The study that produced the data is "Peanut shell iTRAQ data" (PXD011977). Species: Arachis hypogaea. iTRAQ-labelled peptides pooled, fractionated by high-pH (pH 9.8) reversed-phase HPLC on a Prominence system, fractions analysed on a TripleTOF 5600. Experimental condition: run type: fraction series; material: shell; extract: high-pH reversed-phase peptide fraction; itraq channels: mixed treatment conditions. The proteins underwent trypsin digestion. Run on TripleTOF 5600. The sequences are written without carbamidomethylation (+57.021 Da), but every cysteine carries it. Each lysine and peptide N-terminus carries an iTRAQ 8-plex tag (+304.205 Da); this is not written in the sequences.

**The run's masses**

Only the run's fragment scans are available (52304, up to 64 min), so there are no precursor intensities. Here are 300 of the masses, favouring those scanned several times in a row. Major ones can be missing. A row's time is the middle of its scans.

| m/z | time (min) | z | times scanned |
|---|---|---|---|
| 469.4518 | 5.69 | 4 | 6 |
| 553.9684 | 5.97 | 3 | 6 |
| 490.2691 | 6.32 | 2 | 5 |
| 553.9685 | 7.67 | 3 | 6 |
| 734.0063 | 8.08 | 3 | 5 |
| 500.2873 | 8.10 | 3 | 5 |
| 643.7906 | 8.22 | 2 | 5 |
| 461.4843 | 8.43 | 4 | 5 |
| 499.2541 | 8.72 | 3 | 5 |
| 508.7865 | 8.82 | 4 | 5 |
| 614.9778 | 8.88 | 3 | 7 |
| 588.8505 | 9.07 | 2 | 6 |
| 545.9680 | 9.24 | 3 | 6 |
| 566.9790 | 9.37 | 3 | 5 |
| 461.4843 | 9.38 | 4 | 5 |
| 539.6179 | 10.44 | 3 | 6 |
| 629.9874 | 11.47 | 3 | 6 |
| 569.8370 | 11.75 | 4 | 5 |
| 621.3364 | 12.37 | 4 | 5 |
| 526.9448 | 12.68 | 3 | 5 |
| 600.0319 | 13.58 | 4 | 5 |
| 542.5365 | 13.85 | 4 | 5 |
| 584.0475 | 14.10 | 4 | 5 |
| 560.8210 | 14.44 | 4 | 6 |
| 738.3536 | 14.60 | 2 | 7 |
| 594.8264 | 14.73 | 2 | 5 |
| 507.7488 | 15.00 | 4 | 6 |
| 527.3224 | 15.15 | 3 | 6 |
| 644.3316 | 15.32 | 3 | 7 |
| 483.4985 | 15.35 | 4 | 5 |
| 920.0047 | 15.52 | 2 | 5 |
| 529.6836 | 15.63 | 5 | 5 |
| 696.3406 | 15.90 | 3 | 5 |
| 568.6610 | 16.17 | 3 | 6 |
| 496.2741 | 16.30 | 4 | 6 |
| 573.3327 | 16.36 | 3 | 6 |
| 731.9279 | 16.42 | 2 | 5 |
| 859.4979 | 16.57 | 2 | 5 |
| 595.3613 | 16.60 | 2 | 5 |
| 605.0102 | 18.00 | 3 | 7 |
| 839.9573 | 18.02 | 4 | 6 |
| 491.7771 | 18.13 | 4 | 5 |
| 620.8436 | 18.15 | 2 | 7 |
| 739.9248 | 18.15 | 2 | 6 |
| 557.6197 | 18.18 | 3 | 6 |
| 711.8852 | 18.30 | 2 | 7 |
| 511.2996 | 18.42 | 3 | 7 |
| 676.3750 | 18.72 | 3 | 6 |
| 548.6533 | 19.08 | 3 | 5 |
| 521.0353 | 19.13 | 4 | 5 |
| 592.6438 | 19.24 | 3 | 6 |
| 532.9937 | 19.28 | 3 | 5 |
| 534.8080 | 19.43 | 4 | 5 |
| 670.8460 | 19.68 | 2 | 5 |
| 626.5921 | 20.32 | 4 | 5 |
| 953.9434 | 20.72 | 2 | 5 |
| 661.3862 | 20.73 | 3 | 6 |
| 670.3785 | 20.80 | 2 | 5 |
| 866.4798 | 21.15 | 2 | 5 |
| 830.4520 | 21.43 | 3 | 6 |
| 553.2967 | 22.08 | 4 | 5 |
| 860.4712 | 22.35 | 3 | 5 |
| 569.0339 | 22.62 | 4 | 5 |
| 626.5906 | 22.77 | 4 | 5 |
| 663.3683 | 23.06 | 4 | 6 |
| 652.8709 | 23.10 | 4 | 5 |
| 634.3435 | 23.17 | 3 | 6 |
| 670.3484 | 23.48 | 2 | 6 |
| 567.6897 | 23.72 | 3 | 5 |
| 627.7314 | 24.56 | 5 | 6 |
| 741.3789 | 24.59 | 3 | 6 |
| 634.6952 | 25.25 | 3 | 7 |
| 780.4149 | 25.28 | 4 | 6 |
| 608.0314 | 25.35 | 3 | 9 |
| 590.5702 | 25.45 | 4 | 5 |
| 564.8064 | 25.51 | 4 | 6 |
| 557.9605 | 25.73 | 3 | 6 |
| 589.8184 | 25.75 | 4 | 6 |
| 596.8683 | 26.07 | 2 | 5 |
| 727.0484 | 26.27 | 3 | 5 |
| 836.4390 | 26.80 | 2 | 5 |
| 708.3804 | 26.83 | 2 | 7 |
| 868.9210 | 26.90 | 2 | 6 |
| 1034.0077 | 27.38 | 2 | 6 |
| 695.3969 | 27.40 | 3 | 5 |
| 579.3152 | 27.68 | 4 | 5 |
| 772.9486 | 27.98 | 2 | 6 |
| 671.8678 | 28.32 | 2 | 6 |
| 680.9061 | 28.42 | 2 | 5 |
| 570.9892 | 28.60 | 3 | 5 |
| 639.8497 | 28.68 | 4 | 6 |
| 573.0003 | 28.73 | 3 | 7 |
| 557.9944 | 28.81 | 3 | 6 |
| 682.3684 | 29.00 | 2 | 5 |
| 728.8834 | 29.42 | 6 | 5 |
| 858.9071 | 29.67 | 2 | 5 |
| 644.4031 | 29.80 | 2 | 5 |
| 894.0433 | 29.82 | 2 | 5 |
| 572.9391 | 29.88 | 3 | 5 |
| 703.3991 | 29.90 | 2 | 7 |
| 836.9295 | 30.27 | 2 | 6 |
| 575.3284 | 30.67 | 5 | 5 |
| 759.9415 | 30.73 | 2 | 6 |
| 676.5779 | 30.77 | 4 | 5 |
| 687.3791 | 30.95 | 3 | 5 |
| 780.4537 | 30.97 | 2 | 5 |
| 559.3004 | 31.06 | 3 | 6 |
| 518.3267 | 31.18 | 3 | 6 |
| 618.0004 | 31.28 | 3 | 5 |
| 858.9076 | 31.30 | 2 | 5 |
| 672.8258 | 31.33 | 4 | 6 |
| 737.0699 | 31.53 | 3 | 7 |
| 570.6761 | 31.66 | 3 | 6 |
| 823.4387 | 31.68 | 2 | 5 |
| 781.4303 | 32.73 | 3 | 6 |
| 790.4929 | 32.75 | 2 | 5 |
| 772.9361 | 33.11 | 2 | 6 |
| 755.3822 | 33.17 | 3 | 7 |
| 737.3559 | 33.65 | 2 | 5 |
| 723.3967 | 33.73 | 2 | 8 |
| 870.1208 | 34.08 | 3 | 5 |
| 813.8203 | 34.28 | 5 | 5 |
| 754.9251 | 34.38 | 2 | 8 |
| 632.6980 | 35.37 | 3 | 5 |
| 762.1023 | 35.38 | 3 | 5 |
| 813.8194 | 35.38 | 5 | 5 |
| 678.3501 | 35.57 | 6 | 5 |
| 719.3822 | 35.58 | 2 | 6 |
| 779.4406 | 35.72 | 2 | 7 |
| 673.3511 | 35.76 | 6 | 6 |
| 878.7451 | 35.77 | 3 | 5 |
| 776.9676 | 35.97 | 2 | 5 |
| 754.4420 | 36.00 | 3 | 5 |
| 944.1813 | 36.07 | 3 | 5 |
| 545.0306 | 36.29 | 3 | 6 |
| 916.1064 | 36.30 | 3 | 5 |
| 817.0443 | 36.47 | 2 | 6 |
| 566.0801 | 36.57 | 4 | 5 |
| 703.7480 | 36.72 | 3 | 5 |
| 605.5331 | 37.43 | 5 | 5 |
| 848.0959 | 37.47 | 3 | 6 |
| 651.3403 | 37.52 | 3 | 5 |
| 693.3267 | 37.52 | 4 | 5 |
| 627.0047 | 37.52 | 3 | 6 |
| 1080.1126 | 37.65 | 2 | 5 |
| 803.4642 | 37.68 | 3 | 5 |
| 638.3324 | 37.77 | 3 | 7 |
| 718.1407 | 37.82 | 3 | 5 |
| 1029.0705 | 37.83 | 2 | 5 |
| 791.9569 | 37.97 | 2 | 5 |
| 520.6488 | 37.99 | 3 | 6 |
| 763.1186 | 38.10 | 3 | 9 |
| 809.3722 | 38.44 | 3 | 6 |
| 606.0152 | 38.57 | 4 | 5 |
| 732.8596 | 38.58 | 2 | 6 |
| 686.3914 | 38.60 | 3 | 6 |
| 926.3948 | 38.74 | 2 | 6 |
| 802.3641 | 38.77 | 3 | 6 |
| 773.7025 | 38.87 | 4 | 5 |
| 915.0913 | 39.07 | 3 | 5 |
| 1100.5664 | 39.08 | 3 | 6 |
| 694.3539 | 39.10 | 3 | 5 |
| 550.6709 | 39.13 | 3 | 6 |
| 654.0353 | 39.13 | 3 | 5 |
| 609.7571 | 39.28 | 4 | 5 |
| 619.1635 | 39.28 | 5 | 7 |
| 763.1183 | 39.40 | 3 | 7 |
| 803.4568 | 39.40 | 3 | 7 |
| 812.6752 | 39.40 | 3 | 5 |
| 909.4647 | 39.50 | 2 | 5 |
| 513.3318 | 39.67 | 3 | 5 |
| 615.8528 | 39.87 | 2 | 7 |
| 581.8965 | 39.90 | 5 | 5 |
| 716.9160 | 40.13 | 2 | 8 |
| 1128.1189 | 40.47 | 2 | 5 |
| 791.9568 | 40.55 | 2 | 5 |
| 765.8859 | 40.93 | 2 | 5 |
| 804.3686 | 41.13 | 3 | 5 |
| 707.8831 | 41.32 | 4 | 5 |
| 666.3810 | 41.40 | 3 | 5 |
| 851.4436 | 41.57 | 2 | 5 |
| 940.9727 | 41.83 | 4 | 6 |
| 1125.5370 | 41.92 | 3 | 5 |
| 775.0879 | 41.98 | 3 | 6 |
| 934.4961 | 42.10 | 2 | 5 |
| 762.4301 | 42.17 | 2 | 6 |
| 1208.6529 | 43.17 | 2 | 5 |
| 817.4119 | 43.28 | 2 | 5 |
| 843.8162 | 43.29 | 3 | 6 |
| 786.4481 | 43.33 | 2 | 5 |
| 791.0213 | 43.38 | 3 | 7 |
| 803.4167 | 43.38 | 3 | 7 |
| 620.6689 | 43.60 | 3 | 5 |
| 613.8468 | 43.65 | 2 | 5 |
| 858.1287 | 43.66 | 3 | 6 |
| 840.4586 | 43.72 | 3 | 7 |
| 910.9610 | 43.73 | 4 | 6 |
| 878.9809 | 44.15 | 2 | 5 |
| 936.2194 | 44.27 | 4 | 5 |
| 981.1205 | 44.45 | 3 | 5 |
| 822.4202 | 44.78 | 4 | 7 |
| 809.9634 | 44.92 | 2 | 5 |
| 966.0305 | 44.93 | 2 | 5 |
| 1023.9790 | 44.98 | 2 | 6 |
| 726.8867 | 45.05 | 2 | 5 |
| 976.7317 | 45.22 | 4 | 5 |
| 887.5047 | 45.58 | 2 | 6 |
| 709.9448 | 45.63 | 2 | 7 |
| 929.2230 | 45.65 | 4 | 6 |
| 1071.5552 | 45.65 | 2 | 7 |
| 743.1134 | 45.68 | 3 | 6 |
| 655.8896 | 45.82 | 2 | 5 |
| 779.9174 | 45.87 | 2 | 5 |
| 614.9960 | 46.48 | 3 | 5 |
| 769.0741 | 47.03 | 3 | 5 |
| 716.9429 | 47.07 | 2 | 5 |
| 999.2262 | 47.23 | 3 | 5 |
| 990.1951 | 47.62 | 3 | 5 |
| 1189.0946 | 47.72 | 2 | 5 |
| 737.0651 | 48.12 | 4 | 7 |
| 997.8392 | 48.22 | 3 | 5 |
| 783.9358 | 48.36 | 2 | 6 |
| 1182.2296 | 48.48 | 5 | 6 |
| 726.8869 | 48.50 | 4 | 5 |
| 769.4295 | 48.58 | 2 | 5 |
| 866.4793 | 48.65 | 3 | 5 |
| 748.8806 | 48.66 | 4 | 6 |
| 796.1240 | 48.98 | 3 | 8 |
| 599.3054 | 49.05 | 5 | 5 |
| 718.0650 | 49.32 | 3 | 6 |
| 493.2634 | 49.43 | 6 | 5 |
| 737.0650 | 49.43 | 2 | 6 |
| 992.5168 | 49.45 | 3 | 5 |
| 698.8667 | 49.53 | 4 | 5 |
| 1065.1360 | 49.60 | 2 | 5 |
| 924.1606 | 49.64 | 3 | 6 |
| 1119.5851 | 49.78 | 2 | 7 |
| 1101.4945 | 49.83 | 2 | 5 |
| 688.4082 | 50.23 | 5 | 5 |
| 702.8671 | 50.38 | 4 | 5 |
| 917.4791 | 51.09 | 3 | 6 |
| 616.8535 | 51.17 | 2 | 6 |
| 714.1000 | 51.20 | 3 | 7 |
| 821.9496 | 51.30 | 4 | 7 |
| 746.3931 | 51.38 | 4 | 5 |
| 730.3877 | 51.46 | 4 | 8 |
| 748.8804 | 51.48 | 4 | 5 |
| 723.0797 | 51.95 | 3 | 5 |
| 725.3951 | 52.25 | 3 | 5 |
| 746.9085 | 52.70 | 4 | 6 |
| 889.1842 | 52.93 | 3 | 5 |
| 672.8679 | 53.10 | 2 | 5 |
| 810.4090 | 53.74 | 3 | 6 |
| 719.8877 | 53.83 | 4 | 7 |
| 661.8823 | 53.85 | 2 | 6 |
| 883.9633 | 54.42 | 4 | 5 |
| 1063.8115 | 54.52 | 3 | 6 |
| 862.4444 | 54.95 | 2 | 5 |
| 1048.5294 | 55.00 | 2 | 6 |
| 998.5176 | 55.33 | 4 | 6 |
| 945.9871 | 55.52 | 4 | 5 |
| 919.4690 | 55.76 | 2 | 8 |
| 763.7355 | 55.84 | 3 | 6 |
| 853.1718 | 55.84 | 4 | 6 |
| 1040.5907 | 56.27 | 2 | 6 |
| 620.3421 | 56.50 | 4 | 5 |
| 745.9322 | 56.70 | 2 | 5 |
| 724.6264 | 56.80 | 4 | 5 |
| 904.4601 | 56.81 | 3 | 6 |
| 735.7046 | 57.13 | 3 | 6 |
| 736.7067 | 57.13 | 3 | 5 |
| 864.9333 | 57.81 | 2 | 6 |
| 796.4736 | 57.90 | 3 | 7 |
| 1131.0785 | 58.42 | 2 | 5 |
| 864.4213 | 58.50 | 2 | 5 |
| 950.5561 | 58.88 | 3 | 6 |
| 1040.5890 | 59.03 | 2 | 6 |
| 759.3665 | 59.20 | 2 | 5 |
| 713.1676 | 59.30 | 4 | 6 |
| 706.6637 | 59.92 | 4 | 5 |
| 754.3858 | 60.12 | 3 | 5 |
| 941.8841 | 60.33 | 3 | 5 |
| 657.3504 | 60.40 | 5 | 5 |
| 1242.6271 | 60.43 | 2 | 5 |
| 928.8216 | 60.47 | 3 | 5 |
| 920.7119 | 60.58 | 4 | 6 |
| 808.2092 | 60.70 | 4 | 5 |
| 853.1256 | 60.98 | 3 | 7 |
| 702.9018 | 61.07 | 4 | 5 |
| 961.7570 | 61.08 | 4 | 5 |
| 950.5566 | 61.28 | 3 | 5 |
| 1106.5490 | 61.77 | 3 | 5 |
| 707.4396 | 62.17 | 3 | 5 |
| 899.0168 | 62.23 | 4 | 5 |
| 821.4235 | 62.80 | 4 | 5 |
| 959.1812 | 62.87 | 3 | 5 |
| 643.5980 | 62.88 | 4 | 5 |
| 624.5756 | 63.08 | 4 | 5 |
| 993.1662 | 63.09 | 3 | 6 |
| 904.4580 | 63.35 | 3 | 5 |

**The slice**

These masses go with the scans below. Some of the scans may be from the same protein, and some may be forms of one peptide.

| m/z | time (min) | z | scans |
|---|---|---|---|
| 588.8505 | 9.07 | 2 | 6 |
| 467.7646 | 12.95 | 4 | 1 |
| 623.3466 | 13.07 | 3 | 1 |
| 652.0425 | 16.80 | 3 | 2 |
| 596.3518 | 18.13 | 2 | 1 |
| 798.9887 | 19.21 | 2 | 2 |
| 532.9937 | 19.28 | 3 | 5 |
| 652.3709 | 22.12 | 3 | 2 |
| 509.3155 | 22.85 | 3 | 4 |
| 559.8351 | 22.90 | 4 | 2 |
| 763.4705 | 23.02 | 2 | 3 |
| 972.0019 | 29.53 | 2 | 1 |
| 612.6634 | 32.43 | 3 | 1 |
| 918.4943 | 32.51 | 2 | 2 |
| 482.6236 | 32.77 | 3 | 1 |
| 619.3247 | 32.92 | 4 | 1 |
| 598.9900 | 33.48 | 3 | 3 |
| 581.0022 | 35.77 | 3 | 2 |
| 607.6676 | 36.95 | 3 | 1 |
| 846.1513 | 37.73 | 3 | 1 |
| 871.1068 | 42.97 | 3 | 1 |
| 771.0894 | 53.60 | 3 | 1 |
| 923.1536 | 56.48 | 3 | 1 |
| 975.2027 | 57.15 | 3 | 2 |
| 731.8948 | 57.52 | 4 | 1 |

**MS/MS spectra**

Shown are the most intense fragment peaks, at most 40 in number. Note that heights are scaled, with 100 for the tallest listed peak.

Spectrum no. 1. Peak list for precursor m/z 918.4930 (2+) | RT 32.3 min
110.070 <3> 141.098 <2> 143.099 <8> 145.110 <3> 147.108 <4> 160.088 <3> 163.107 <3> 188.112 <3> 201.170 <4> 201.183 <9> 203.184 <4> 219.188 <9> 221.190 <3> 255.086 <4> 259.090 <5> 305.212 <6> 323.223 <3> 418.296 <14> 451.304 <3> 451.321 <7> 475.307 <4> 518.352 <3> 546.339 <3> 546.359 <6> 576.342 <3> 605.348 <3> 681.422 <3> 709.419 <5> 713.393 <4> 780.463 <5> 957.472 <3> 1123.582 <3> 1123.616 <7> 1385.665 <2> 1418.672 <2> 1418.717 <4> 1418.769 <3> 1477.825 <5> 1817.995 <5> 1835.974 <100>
Peak identities: tag ion 305.212 | b1 418.296 | y1 451.321 | a3 518.352 | b3 546.359 | a4 681.422 | b4 709.419 | y3 713.393 | b5 780.463 | y5 957.472 | b8 1123.582 | b10 1385.665 | y10 1418.717
Suggested sequence: IGAYAVEDMMK - confident, 99%
Protein: Porphobilinogen deaminase, chloroplastic (Ahy_A03g016181, A0A445E2G8)

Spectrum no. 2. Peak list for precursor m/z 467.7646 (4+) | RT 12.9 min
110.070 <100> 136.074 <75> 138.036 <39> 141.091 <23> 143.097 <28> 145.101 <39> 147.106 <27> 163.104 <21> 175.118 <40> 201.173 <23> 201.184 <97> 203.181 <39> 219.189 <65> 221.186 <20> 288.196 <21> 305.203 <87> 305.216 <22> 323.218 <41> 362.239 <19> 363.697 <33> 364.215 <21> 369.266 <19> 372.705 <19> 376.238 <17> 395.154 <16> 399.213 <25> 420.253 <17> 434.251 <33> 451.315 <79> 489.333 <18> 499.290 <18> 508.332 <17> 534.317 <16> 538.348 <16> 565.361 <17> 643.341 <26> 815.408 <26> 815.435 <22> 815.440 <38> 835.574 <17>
Peak identities: imm. H 110.070 | b1 362.239 | b5-18^2 363.697 | b5^2 372.705 | b6-18^2 399.213 | y1 451.315 | b2 499.290 | y2 565.361 | b4 643.341 | b6 815.435
Suggested sequence: GHSGTALVEFNK - confident, 99%
Protein: XS domain-containing protein (Ahy_A03g011363, A0A445DQL1)

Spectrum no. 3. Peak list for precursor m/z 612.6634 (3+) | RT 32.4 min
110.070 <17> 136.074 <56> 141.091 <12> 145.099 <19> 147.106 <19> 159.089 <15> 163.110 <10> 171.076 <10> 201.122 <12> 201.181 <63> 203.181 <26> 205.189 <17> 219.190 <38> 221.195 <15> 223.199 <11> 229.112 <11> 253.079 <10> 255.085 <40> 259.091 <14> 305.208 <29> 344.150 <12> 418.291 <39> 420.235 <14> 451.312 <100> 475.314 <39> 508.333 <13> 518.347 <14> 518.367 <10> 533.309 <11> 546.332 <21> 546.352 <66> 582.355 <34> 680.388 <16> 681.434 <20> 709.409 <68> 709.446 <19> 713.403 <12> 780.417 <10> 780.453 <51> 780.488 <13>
The same neutral mass as scan 1, at another charge and at about the same time. Recurring here: that scan's b1, b3, b4, b5, y1 and y3.
Peak identities: imm. Y 136.074 | tag ion 305.208 | b1 418.291 | y1 451.312 | b2 475.314 | a3 518.367 | b3 546.352 | y2 582.355 | b4 709.409 | y3 713.403 | b5 780.453
Suggested sequence: IGAYAVEDMMK - confident, 99%
Protein: Porphobilinogen deaminase, chloroplastic (Ahy_A03g016181, A0A445E2G8)

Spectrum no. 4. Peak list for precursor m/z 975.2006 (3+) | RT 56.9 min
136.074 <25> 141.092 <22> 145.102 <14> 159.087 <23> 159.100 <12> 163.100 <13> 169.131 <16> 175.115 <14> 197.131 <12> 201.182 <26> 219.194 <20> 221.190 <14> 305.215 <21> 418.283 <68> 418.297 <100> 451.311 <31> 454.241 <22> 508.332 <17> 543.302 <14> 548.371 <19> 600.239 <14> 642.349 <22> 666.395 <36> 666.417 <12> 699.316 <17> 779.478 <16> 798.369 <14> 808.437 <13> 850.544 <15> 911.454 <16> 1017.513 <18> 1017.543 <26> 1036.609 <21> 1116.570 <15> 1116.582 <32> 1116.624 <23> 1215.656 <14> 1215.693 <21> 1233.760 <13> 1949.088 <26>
Peak identities: imm. Y 136.074 | b1 418.297 | y1 451.311 | int(PVWA) 454.241 | y2 508.332 | int(PSWNN(deam)) 600.239 | y4 666.417 | y5 779.478 | y6 850.544 | b6 1017.543 | y7 1036.609 | b7 1116.582 | b8 1215.656 | y9-17 1215.693
Suggested sequence: IPSWNN(deam)VVLAYEPVWAIGTGK - possible, 55%; IPSWN(deam)NVVLAYEPVWAIGTGK - possible, 40%
The fragments leave the site open.
Protein: Triosephosphate isomerase (Ahy_A08g039181, A0A445BVJ1)

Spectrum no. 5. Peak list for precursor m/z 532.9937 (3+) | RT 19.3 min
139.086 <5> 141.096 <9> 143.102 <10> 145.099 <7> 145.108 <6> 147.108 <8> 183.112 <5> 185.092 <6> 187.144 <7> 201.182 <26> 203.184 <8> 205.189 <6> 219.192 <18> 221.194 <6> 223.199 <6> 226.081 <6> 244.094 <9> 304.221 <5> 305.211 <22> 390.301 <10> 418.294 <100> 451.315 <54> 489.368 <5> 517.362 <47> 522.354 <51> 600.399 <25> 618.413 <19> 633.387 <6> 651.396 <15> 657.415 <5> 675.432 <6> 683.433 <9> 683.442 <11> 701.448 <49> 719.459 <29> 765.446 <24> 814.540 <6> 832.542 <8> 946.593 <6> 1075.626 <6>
Peak identities: int(NE-18) 226.081 | int(NE) 244.094 | tag ion 305.211 | a1 390.301 | b1 418.294 | y1 451.315 | a2 489.368 | b2 517.362 | y2 522.354 | b3-18 600.399 | b3 618.413 | y3-18 633.387 | y3 651.396 | b4-18 701.448 | b4 719.459 | y4 765.446 | b5-18 814.540 | b5 832.542 | b6 946.593 | b7 1075.626
Suggested sequence: IVTTLNEAK - confident, 99%
Protein: Triosephosphate isomerase (Ahy_A08g039181, A0A445BVJ1)

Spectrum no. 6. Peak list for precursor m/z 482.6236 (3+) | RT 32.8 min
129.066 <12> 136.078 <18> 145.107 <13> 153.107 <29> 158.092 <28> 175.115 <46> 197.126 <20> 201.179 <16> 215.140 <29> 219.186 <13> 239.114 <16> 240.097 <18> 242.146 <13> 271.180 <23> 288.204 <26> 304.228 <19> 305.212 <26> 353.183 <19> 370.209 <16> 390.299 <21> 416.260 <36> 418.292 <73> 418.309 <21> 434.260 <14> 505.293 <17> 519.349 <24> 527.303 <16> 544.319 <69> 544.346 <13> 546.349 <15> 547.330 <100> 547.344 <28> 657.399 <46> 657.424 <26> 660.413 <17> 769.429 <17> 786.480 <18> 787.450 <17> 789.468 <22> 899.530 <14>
Peak identities: y1-17 158.092 | y2-17 271.180 | y2 288.204 | tag ion 305.212 | int(IQQ) 370.209 | a1 390.299 | y3 416.260 | b1 418.292 | a2 519.349 | y4-17 527.303 | y4 544.319 | b2 547.344 | y5 657.399 | b3 660.413 | y6-17 769.429 | b4 789.468 | y7 899.530
Suggested sequence: LELEIQQLR - confident, 99%
Protein: XS domain-containing protein (Ahy_A03g011363, A0A445DQL1)

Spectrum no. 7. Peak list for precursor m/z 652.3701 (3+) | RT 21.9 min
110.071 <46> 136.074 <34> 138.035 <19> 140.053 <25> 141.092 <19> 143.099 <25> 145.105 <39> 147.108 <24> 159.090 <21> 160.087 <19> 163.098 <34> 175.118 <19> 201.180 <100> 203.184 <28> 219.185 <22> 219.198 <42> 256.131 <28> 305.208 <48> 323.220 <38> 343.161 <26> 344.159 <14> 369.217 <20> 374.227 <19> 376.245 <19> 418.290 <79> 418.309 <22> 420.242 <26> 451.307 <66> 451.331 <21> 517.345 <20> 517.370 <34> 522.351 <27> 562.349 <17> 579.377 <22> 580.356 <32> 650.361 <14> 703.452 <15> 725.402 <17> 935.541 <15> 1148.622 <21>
Peak identities: imm. W 159.090 | b1 418.290 | b2 517.370 | y2-18 562.349 | y2 580.356 | b3 703.452 | b8 1148.622
Suggested sequence: LVWGTTGEVQEK - probable, 90%
Protein: glutathione transferase (Ahy_B03g066274, A0A445A3Q0)

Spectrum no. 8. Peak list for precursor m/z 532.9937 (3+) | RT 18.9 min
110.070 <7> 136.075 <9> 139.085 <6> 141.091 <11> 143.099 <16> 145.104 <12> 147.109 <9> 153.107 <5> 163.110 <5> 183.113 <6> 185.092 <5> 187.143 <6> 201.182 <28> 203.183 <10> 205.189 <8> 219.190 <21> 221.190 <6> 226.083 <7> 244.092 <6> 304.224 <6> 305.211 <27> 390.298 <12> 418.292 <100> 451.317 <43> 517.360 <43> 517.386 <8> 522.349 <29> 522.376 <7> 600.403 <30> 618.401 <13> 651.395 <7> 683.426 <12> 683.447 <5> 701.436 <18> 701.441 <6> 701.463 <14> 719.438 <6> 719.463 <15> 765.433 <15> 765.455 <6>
The same precursor as scan 5 and at about the same time. Recurring here: that scan's b1, b2, b3, b4, y1, y2, y3 and y4.
Peak identities: int(NE) 244.092 | tag ion 305.211 | a1 390.298 | b1 418.292 | y1 451.317 | b2 517.360 | y2 522.349 | b3-18 600.403 | b3 618.401 | y3 651.395 | b4-18 701.441 | b4 719.463 | y4 765.433
Suggested sequence: IVTTLNEAK - confident, 99%
Protein: Triosephosphate isomerase (Ahy_A08g039181, A0A445BVJ1)

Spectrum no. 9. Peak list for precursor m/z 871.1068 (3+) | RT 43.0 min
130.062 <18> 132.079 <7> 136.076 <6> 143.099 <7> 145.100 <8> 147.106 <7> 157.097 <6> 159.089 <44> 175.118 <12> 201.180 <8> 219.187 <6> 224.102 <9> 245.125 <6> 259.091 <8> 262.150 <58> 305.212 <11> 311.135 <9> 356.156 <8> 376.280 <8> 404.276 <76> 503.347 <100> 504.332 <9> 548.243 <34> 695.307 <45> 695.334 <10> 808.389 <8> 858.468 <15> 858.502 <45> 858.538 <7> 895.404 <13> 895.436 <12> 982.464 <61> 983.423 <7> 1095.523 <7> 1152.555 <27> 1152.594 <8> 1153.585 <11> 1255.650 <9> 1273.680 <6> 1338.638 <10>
Peak identities: imm. W 159.089 | y1 175.118 | y2-17 245.125 | y2 262.150 | tag ion 305.212 | int(PSGN) 356.156 | a1 376.280 | b1 404.276 | b2 503.347 | y6 548.243 | y7 695.307 | y8 808.389 | b6 858.502 | y9 895.436 | y10 982.464 | y11 1095.523 | y12 1152.555 | b11-18 1255.650 | b11 1273.680 | y13 1338.638
Suggested sequence: VVPSGNPSGSSWGISSIFGGGDSR - confident, 99%
Protein: Dynamin-related protein 3A (Ahy_B10g101201, A0A444WZ08)

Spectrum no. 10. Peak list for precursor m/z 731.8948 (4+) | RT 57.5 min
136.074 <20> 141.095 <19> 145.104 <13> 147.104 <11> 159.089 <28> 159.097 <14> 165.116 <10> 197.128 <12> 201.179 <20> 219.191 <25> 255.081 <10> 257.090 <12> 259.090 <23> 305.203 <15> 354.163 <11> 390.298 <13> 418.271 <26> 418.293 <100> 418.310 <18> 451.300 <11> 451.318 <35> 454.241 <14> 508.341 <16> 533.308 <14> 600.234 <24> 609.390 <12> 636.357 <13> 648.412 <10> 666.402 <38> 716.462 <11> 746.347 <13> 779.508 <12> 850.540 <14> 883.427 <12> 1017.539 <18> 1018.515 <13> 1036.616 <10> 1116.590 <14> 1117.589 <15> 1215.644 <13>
Peak identities: imm. Y 136.074 | imm. W 159.089 | int(PV) 197.128 | y3^2 305.203 | a1 390.298 | b1 418.293 | y1 451.318 | y2 508.341 | y3 609.390 | y4 666.402 | y5 779.508 | y6 850.540 | b6 1018.515 | y7 1036.616 | b7 1117.589
Suggested sequence: IPSWN(deam)N(deam)VVLAYEPVWAIGTGK - likely, 70%; IPSWNN(deam)VVLAYEPVWAIGTGK as its M+1 isotope - unlikely, 5%; IPSWN(deam)NVVLAYEPVWAIGTGK as its M+1 isotope - unlikely, 5%
The 1 Da shift has two readings: isotope or deamidation.
Protein: Triosephosphate isomerase (Ahy_A08g039181, A0A445BVJ1)

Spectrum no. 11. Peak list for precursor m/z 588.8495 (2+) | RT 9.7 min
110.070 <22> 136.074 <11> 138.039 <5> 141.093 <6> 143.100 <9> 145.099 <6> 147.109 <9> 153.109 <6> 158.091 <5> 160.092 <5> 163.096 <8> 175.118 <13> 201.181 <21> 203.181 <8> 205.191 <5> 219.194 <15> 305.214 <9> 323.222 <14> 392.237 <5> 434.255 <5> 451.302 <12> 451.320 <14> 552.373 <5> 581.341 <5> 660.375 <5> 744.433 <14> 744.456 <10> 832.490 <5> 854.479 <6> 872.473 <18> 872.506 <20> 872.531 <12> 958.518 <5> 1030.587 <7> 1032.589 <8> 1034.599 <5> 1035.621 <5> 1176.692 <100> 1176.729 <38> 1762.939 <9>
Peak identities: y1-17 158.091 | y1 175.118 | tag ion 305.214 | y8 744.433 | b6 832.490 | b7-17 872.473
Suggested sequence: QGSAAIGLR - probable, 90%
Protein: ornithine carbamoyltransferase (Ahy_B06g086135, A0A444YWV9)

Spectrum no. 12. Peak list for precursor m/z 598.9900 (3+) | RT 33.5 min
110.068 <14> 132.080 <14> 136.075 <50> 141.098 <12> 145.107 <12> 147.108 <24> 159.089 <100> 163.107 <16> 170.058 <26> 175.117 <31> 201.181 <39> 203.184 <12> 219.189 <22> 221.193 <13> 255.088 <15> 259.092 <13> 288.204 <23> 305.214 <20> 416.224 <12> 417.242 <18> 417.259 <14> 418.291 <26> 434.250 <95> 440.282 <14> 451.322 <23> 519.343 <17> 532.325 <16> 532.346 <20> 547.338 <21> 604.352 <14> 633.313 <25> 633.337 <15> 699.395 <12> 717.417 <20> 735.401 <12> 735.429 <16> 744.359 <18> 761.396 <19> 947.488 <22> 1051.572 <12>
Peak identities: imm. W 159.089 | y1 175.117 | y2 288.204 | y3 417.242 | b1 434.250 | a2 519.343 | b2 547.338 | y5 633.313 | b4-18 717.417 | b4 735.429 | y6-17 744.359
Suggested sequence: EITSIWQTDELR - confident, 99%
Protein: phosphoenolpyruvate carboxylase (Ahy_A09g041379, A0A445BCL2)

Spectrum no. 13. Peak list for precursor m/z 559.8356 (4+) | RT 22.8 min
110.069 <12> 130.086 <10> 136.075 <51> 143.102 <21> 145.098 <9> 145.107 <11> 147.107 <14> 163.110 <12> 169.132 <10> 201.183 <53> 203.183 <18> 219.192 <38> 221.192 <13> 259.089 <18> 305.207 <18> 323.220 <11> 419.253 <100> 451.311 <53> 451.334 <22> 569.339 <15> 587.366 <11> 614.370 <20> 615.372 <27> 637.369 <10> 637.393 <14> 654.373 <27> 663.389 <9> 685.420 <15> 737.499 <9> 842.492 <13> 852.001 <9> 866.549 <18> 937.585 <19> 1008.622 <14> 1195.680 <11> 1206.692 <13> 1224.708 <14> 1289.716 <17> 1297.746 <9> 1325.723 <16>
Peak identities: imm. Y 136.075 | tag ion 305.207 | y1 451.311 | b5^2 569.339 | y2 614.370 | b7-18^2 654.373 | b7^2 663.389 | y3 685.420 | b1 737.499 | b2 866.549 | b3 937.585 | b4 1008.622 | b6-18 1206.692 | b6 1224.708 | a7 1297.746 | b7 1325.723
Suggested sequence: KEAAESTLLAYK - confident, 99%
Protein: a variant or close relative of 14-3-3 domain-containing protein (Ahy_A07g033487, A0A445C9D4)

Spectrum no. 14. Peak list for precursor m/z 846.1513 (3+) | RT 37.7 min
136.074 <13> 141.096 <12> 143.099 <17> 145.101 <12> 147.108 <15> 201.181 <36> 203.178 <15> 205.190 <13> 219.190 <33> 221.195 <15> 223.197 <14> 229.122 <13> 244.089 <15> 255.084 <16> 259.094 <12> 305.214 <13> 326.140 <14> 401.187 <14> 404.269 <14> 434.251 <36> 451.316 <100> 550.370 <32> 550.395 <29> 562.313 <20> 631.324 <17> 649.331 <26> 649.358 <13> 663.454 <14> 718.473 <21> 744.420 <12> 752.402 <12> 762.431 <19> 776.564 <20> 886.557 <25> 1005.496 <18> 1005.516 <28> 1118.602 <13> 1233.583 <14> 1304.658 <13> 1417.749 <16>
Peak identities: tag ion 305.214 | b1 434.251 | y1 451.316 | y2 550.395 | b2 562.313 | b3-18 631.324 | b3 649.358 | b4-18 744.420 | b4 762.431 | y4 776.564 | b6 1005.516 | b7 1118.602 | b9 1304.658 | b10 1417.749
Suggested sequence: EQSLQDIDALNQTLIVK - confident, 99%
Protein: XS domain-containing protein (Ahy_A03g011363, A0A445DQL1)

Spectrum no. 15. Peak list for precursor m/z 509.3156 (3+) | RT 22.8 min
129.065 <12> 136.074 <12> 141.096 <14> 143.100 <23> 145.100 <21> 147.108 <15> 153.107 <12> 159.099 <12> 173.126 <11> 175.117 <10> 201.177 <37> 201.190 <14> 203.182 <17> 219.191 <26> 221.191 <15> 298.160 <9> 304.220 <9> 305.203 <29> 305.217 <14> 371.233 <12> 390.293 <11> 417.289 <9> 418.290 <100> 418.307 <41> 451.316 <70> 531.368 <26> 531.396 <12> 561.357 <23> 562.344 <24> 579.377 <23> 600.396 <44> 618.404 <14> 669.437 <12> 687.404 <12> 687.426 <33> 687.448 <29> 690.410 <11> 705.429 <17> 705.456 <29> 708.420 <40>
Peak identities: b1 418.290 | y1 451.316 | y2-17 562.344 | y2 579.377 | b3-18 600.396 | b3 618.404 | b4-18 687.426 | y3-18 690.410 | b4 705.456 | y3 708.420
Suggested sequence: IISSIEQK - likely, 65%; ILSSIEQK - unlikely, 30%
Mass alone cannot separate the I and L versions.
Protein: 14-3-3 domain-containing protein (Ahy_A07g033487, A0A445C9D4)

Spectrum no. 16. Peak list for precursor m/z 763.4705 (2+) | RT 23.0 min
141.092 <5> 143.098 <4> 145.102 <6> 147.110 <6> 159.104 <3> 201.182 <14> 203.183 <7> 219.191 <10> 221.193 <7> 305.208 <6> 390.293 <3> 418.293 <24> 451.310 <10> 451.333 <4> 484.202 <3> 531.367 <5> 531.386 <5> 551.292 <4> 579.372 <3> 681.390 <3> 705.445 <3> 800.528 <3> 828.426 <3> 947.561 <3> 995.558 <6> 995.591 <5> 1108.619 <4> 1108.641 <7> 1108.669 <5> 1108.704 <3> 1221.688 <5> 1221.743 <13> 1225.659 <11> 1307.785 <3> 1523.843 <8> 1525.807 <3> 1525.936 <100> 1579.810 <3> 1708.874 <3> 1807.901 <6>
Peak identities: tag ion 305.208 | a1 390.293 | b1 418.293 | y1 451.310 | y2 579.372 | b4 705.445 | b6 947.561 | y6 995.558 | y7 1108.641 | precursor 1525.936
Suggested sequence: IISSIEQK - likely, 65%; ILSSIEQK - unlikely, 30%
Mass alone cannot separate the I and L versions.
Protein: 14-3-3 domain-containing protein (Ahy_A07g033487, A0A445C9D4)

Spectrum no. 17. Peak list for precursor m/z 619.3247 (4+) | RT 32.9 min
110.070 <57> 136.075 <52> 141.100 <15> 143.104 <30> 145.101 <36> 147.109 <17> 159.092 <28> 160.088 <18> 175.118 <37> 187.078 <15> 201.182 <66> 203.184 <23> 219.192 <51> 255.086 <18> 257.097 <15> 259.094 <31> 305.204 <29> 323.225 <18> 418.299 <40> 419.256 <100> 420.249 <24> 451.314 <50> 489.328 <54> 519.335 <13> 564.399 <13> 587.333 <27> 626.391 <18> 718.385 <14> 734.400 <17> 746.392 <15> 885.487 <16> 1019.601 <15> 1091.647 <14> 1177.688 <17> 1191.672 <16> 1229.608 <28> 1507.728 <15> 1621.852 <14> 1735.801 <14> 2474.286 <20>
Peak identities: imm. H 110.070 | imm. Y 136.075 | y1 175.118 | b1 418.299 | b2 489.328 | b3 626.391 | y6 746.392 | y10 1229.608 | y12 1507.728 | y14 1735.801 | precursor 2474.286
Suggested sequence: IAHLLDYN(deam)DRPDLTIEDR - likely, 65%; IAHLLDYNDRPDLTIEDR as its M+1 isotope - unlikely, 5%
The 1 Da shift has two readings: isotope or deamidation.
Protein: phosphoenolpyruvate carboxylase (Ahy_A09g041379, A0A445BCL2), if the peptide is right

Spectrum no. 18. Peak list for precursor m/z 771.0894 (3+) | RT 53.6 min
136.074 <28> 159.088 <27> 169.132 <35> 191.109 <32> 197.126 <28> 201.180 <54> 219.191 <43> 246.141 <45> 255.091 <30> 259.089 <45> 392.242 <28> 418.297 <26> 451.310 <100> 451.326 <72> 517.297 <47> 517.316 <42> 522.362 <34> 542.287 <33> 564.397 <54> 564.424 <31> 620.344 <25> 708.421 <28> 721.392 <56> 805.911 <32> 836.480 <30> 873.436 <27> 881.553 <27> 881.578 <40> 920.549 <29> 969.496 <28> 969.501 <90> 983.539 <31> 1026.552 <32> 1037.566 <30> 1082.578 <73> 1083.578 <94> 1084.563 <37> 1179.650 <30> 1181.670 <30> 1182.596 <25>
Peak identities: b1 392.242 | y1 451.326 | y2 564.397 | b3 620.344 | b4 721.392 | y5 881.578 | b7 1026.552 | y8-17 1181.670 | b9-18 1182.596
Suggested sequence: SLDTFASSSMVGFLLK - probable, 90%
Protein: Uncharacterized protein (Ahy_A06g027458, A0A445CNS5)

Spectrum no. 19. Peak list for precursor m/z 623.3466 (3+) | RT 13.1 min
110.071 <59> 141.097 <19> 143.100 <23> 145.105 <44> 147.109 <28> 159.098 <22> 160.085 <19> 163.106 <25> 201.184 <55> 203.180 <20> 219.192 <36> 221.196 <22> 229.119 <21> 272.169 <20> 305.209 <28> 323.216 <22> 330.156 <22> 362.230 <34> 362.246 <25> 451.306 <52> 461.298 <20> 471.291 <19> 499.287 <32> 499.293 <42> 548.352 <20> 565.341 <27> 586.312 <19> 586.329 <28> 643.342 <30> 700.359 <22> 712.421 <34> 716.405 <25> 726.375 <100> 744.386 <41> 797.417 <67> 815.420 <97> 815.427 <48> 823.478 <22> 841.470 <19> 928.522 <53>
Same neutral mass as scan 2, at another charge and at about the same time. Shared peaks include that scan's b1, b2, b4 and b6.
Peak identities: imm. H 110.071 | int(VE) 229.119 | tag ion 305.209 | b1 362.230 | a2 471.291 | b2 499.293 | b3 586.329 | b4 643.342 | b11-18^2 700.359 | y3 712.421 | b5-18 726.375 | b5 744.386 | b6-18 797.417 | b6 815.427 | y4-18 823.478 | y4 841.470 | b7 928.522
Suggested sequence: GHSGTALVEFNK - probable, 90%
Protein: XS domain-containing protein (Ahy_A03g011363, A0A445DQL1)

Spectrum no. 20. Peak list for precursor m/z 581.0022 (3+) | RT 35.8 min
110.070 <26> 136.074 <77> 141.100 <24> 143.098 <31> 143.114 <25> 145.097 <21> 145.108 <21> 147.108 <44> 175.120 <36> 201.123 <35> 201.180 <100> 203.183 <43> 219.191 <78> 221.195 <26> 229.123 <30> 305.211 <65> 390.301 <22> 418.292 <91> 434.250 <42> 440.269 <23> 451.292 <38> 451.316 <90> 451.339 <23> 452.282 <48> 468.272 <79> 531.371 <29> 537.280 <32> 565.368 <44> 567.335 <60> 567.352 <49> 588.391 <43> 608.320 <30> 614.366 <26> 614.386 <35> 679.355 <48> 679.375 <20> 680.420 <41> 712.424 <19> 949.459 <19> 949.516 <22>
Peak identities: imm. Y 136.074 | tag ion 305.211 | y1 451.316 | b1 452.282 | b2 565.368 | y2 614.386 | b3 712.424
Suggested sequence: FLFSAGSIYK - likely, 70%
Protein: Uncharacterized protein (Ahy_A05g022064, A0A445CZI0), if the peptide is right

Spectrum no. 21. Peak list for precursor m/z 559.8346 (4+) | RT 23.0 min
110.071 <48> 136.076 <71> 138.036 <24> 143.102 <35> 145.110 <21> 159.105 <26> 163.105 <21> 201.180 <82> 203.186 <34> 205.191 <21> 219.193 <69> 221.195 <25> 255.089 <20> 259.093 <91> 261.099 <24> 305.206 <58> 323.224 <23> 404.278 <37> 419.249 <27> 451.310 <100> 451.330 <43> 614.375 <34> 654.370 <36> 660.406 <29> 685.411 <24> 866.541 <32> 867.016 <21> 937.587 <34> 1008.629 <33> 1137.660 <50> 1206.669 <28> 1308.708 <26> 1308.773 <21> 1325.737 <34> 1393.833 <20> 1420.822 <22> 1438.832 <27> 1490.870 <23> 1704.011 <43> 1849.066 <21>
Same precursor as scan 13 and at about the same time. Shared peaks include scan 13's b2, b3, b4, b7, y1, y2 and y3.
Peak identities: imm. Y 136.076 | y1 451.310 | y2 614.375 | b7-18^2 654.370 | y3 685.411 | b2 866.541 | b3 937.587 | b4 1008.629 | b5 1137.660 | b6-18 1206.669 | b7-17 1308.708 | b7 1325.737 | b8-18 1420.822 | b8 1438.832
Suggested sequence: KEAAESTLLAYK - confident, 99%
Protein: a variant or close relative of 14-3-3 domain-containing protein (Ahy_A07g033487, A0A445C9D4)

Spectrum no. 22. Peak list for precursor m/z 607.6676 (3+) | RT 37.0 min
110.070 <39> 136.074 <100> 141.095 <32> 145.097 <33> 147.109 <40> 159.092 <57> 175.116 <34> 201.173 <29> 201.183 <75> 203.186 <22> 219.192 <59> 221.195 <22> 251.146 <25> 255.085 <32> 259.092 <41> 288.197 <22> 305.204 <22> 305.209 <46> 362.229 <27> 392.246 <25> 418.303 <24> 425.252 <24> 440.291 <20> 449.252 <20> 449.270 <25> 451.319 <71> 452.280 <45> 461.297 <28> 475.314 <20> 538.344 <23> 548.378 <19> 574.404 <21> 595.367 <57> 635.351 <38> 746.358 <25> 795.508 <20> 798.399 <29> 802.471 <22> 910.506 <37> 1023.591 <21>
Peak identities: imm. H 110.070 | imm. Y 136.074 | imm. W 159.092 | y1 175.116 | b1 392.246 | b2 449.270 | y4 538.344 | y5 595.367 | b3 635.351 | b4 798.399 | y8 910.506 | y9 1023.591
Suggested sequence: SGWYLDSIGIHLR - confident, 99%
Protein: Jacalin-type lectin domain-containing protein (Ahy_B04g073188, A0A444ZPU9)

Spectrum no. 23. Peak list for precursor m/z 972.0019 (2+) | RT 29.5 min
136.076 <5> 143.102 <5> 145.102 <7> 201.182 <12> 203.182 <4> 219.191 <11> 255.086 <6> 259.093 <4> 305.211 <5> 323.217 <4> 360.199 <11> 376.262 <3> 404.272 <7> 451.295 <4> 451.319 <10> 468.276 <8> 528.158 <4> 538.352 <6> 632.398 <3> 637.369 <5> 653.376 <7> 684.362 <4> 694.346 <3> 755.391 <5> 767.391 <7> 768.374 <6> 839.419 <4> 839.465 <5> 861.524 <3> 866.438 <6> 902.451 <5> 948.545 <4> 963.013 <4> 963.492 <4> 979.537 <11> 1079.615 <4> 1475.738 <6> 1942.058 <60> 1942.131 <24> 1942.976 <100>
Peak identities: imm. Y 136.076 | tag ion 305.211 | y1 451.319 | b1 468.276 | b4 755.391 | b5 902.451 | precursor-18^2 963.013 | precursor-17^2 963.492 | y11 1475.738
Suggested sequence: YSEAFSSMVEGK - probable, 90%
Protein: Dynamin-related protein 3A (Ahy_B10g101201, A0A444WZ08)

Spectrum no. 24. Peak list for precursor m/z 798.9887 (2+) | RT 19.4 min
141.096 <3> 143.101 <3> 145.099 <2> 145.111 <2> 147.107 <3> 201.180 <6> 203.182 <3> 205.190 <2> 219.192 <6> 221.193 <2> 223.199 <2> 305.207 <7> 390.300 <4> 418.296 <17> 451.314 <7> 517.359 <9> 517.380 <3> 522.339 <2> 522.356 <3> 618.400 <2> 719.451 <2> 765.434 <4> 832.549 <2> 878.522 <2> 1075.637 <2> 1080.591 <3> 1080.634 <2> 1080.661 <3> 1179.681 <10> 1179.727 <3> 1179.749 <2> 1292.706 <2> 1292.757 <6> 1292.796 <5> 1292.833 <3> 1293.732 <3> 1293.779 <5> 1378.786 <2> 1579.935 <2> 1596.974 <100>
Same neutral mass as scan 5, at another charge and at about the same time. The peaks in common include that scan's b1, b2, b4, b5, b7, y1, y2 and y4.
Peak identities: a1 390.300 | b1 418.296 | y1 451.314 | b2 517.359 | y2 522.356 | b4 719.451 | y4 765.434 | b5 832.549 | y5 878.522 | b7 1075.637 | y7 1080.634 | y8 1179.681 | precursor 1596.974
Suggested sequence: IVTTLNEAK - confident, 99%
Protein: Triosephosphate isomerase (Ahy_A08g039181, A0A445BVJ1)

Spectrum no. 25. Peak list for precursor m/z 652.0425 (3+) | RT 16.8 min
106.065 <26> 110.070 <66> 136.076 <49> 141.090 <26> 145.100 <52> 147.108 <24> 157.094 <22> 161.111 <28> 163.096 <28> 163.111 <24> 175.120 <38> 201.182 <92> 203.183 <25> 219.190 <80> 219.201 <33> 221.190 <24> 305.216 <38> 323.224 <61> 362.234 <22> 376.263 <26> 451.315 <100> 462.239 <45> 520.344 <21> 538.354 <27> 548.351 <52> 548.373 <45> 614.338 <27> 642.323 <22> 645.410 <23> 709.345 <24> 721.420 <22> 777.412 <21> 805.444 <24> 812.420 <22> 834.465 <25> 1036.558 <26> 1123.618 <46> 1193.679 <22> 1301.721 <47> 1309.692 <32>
Peak identities: y1 451.315 | b5^2 462.239 | y2 548.373 | y3 645.410 | b4-17 777.412 | b6 1036.558 | b7 1123.618 | b9 1309.692
Suggested sequence: REGFELSVSPPK - probable, 90%
Protein: Tr-type G domain-containing protein (Ahy_A03g015151, A0A445DZV0)

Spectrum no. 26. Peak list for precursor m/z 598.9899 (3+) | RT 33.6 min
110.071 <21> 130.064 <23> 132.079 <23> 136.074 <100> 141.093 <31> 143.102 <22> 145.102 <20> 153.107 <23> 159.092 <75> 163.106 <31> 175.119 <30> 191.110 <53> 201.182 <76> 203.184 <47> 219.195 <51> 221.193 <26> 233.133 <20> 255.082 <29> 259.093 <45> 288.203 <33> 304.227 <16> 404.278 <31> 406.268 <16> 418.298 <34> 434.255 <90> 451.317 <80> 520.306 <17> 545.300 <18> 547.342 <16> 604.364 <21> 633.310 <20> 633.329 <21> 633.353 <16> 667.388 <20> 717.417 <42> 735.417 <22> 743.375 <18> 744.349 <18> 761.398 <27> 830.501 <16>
The same precursor as scan 12 and at about the same time. The peaks in common include scan 12's b1, b2, b4, y1 and y2.
Peak identities: imm. W 159.092 | y1 175.119 | y2 288.203 | b1 434.255 | b2 547.342 | y5 633.329 | b4-18 717.417 | b4 735.417 | y6-18 743.375 | y6-17 744.349 | b5-18 830.501
Suggested sequence: EITSIWQTDELR - confident, 99%
Protein: phosphoenolpyruvate carboxylase (Ahy_A09g041379, A0A445BCL2)

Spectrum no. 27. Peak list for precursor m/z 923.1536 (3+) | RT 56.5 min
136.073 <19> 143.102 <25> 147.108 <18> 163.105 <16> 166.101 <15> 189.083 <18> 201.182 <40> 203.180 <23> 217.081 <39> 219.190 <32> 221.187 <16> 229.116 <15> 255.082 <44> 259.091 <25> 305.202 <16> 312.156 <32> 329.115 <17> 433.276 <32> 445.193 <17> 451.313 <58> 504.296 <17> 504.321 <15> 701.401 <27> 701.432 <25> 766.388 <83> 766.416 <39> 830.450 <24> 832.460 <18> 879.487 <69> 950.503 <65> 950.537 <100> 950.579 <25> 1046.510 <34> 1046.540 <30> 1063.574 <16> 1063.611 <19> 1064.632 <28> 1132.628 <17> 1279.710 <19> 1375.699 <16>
Peak identities: b1 433.276 | int(SELD) 445.193 | y1 451.313 | y3 701.401 | b4 766.416 | y4 830.450 | b5 879.487 | b6 950.537 | y6 1046.540 | b7 1063.611 | b8-18 1132.628 | y9 1375.699
Suggested sequence: QAFDLAISELDTLSEESYK - confident, 99%
Protein: a variant or close relative of 14-3-3 domain-containing protein (Ahy_A07g033487, A0A445C9D4)

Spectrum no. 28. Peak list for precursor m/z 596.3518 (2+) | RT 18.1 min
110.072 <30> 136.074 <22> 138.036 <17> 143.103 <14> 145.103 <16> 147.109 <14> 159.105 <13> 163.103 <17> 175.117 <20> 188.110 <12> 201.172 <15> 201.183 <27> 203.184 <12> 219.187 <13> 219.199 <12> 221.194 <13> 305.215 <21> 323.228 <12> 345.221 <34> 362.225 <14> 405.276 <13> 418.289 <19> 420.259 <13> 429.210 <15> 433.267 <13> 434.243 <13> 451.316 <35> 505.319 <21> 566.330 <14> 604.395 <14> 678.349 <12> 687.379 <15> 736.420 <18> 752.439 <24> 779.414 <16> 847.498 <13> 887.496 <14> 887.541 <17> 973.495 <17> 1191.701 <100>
Peak identities: y1 175.117 | y3 345.221 | b1 418.289 | b2 505.319 | b3 604.395 | y7 687.379 | b6 847.498
Suggested sequence: LSVAGDLGR - confident, 98%
Protein: phosphoenolpyruvate carboxylase (Ahy_A09g041379, A0A445BCL2)

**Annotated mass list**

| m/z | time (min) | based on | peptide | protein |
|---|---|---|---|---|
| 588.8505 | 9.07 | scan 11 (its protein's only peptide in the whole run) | QGSAAIGLR | ornithine carbamoyltransferase (A0A444YWV9) (rests on one peptide) |
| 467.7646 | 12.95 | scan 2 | GHSGTALVEFNK | XS domain-containing protein (A0A445DQL1) |
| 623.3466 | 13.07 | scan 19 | GHSGTALVEFNK | XS domain-containing protein (A0A445DQL1) |
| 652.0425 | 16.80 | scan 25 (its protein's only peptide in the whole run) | REGFELSVSPPK | Tr-type G domain-containing protein (A0A445DZV0) (rests on one peptide) |
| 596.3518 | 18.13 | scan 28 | LSVAGDLGR | phosphoenolpyruvate carboxylase (A0A445BCL2) |
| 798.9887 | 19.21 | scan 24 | IVTTLNEAK | Triosephosphate isomerase (A0A445BVJ1) |
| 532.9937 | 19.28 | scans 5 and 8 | IVTTLNEAK | Triosephosphate isomerase (A0A445BVJ1) |
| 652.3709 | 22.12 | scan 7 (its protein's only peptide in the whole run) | LVWGTTGEVQEK | glutathione transferase (A0A445A3Q0) (rests on one peptide) |
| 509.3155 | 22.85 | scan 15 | IISSIEQK (I or L uncertain) | 14-3-3 domain-containing protein (A0A445C9D4) |
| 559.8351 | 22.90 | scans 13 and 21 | KEAAESTLLAYK | a variant or close relative of 14-3-3 domain-containing protein (A0A445C9D4) |
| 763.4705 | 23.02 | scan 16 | IISSIEQK (I or L uncertain) | 14-3-3 domain-containing protein (A0A445C9D4) |
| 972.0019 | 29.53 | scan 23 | YSEAFSSMVEGK | Dynamin-related protein 3A (A0A444WZ08) |
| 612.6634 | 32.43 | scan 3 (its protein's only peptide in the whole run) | IGAYAVEDMMK | Porphobilinogen deaminase, chloroplastic (A0A445E2G8) (rests on one peptide) |
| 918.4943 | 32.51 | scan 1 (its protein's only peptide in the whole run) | IGAYAVEDMMK | Porphobilinogen deaminase, chloroplastic (A0A445E2G8) (rests on one peptide) |
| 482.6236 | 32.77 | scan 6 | LELEIQQLR | XS domain-containing protein (A0A445DQL1) |
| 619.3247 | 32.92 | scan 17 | IAHLLDYN(deam)DRPDLTIEDR (uncertain) | phosphoenolpyruvate carboxylase (A0A445BCL2), if the peptide is right |
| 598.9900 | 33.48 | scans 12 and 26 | EITSIWQTDELR | phosphoenolpyruvate carboxylase (A0A445BCL2) |
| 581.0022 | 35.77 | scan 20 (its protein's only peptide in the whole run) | FLFSAGSIYK (uncertain) | Uncharacterized protein (A0A445CZI0), if the peptide is right (rests on one peptide) |
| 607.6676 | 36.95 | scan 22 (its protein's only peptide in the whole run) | SGWYLDSIGIHLR | Jacalin-type lectin domain-containing protein (A0A444ZPU9) (rests on one peptide) |
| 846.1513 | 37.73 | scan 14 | EQSLQDIDALNQTLIVK | XS domain-containing protein (A0A445DQL1) |
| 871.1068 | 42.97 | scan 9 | VVPSGNPSGSSWGISSIFGGGDSR | Dynamin-related protein 3A (A0A444WZ08) |
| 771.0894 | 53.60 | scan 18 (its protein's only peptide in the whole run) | SLDTFASSSMVGFLLK | Uncharacterized protein (A0A445CNS5) (rests on one peptide) |
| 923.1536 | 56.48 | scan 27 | QAFDLAISELDTLSEESYK | a variant or close relative of 14-3-3 domain-containing protein (A0A445C9D4) |
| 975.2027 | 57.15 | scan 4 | IPSWNN(deam)VVLAYEPVWAIGTGK (site uncertain) | Triosephosphate isomerase (A0A445BVJ1) |
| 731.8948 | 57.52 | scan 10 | IPSWN(deam)N(deam)VVLAYEPVWAIGTGK (uncertain) | Triosephosphate isomerase (A0A445BVJ1) |

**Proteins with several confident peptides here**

- Scans 2, 6, 14 and 19: 3 peptides of XS domain-containing protein (Ahy_A03g011363, A0A445DQL1). These scans cover residues 167-178, 415-423 and 455-471 of its 906 residues.
- Scans 4, 5, 8, 10 and 24: 2 peptides of Triosephosphate isomerase (Ahy_A08g039181, A0A445BVJ1). These scans cover residues 23-31 and 155-175 of its 253 residues.
- Scans 9 and 23: 2 peptides of Dynamin-related protein 3A (Ahy_B10g101201, A0A444WZ08). These scans cover residues 357-368 and 657-680 of its 899 residues.
- Scans 12, 26 and 28: 2 peptides of phosphoenolpyruvate carboxylase (Ahy_A09g041379, A0A445BCL2). These scans cover residues 258-269 and 697-705 of its 1096 residues. Scan 17 may belong here too.
- Scans 13, 15, 16, 21 and 27: 3 peptides of 14-3-3 domain-containing protein (Ahy_A07g033487, A0A445C9D4) or of its close relatives.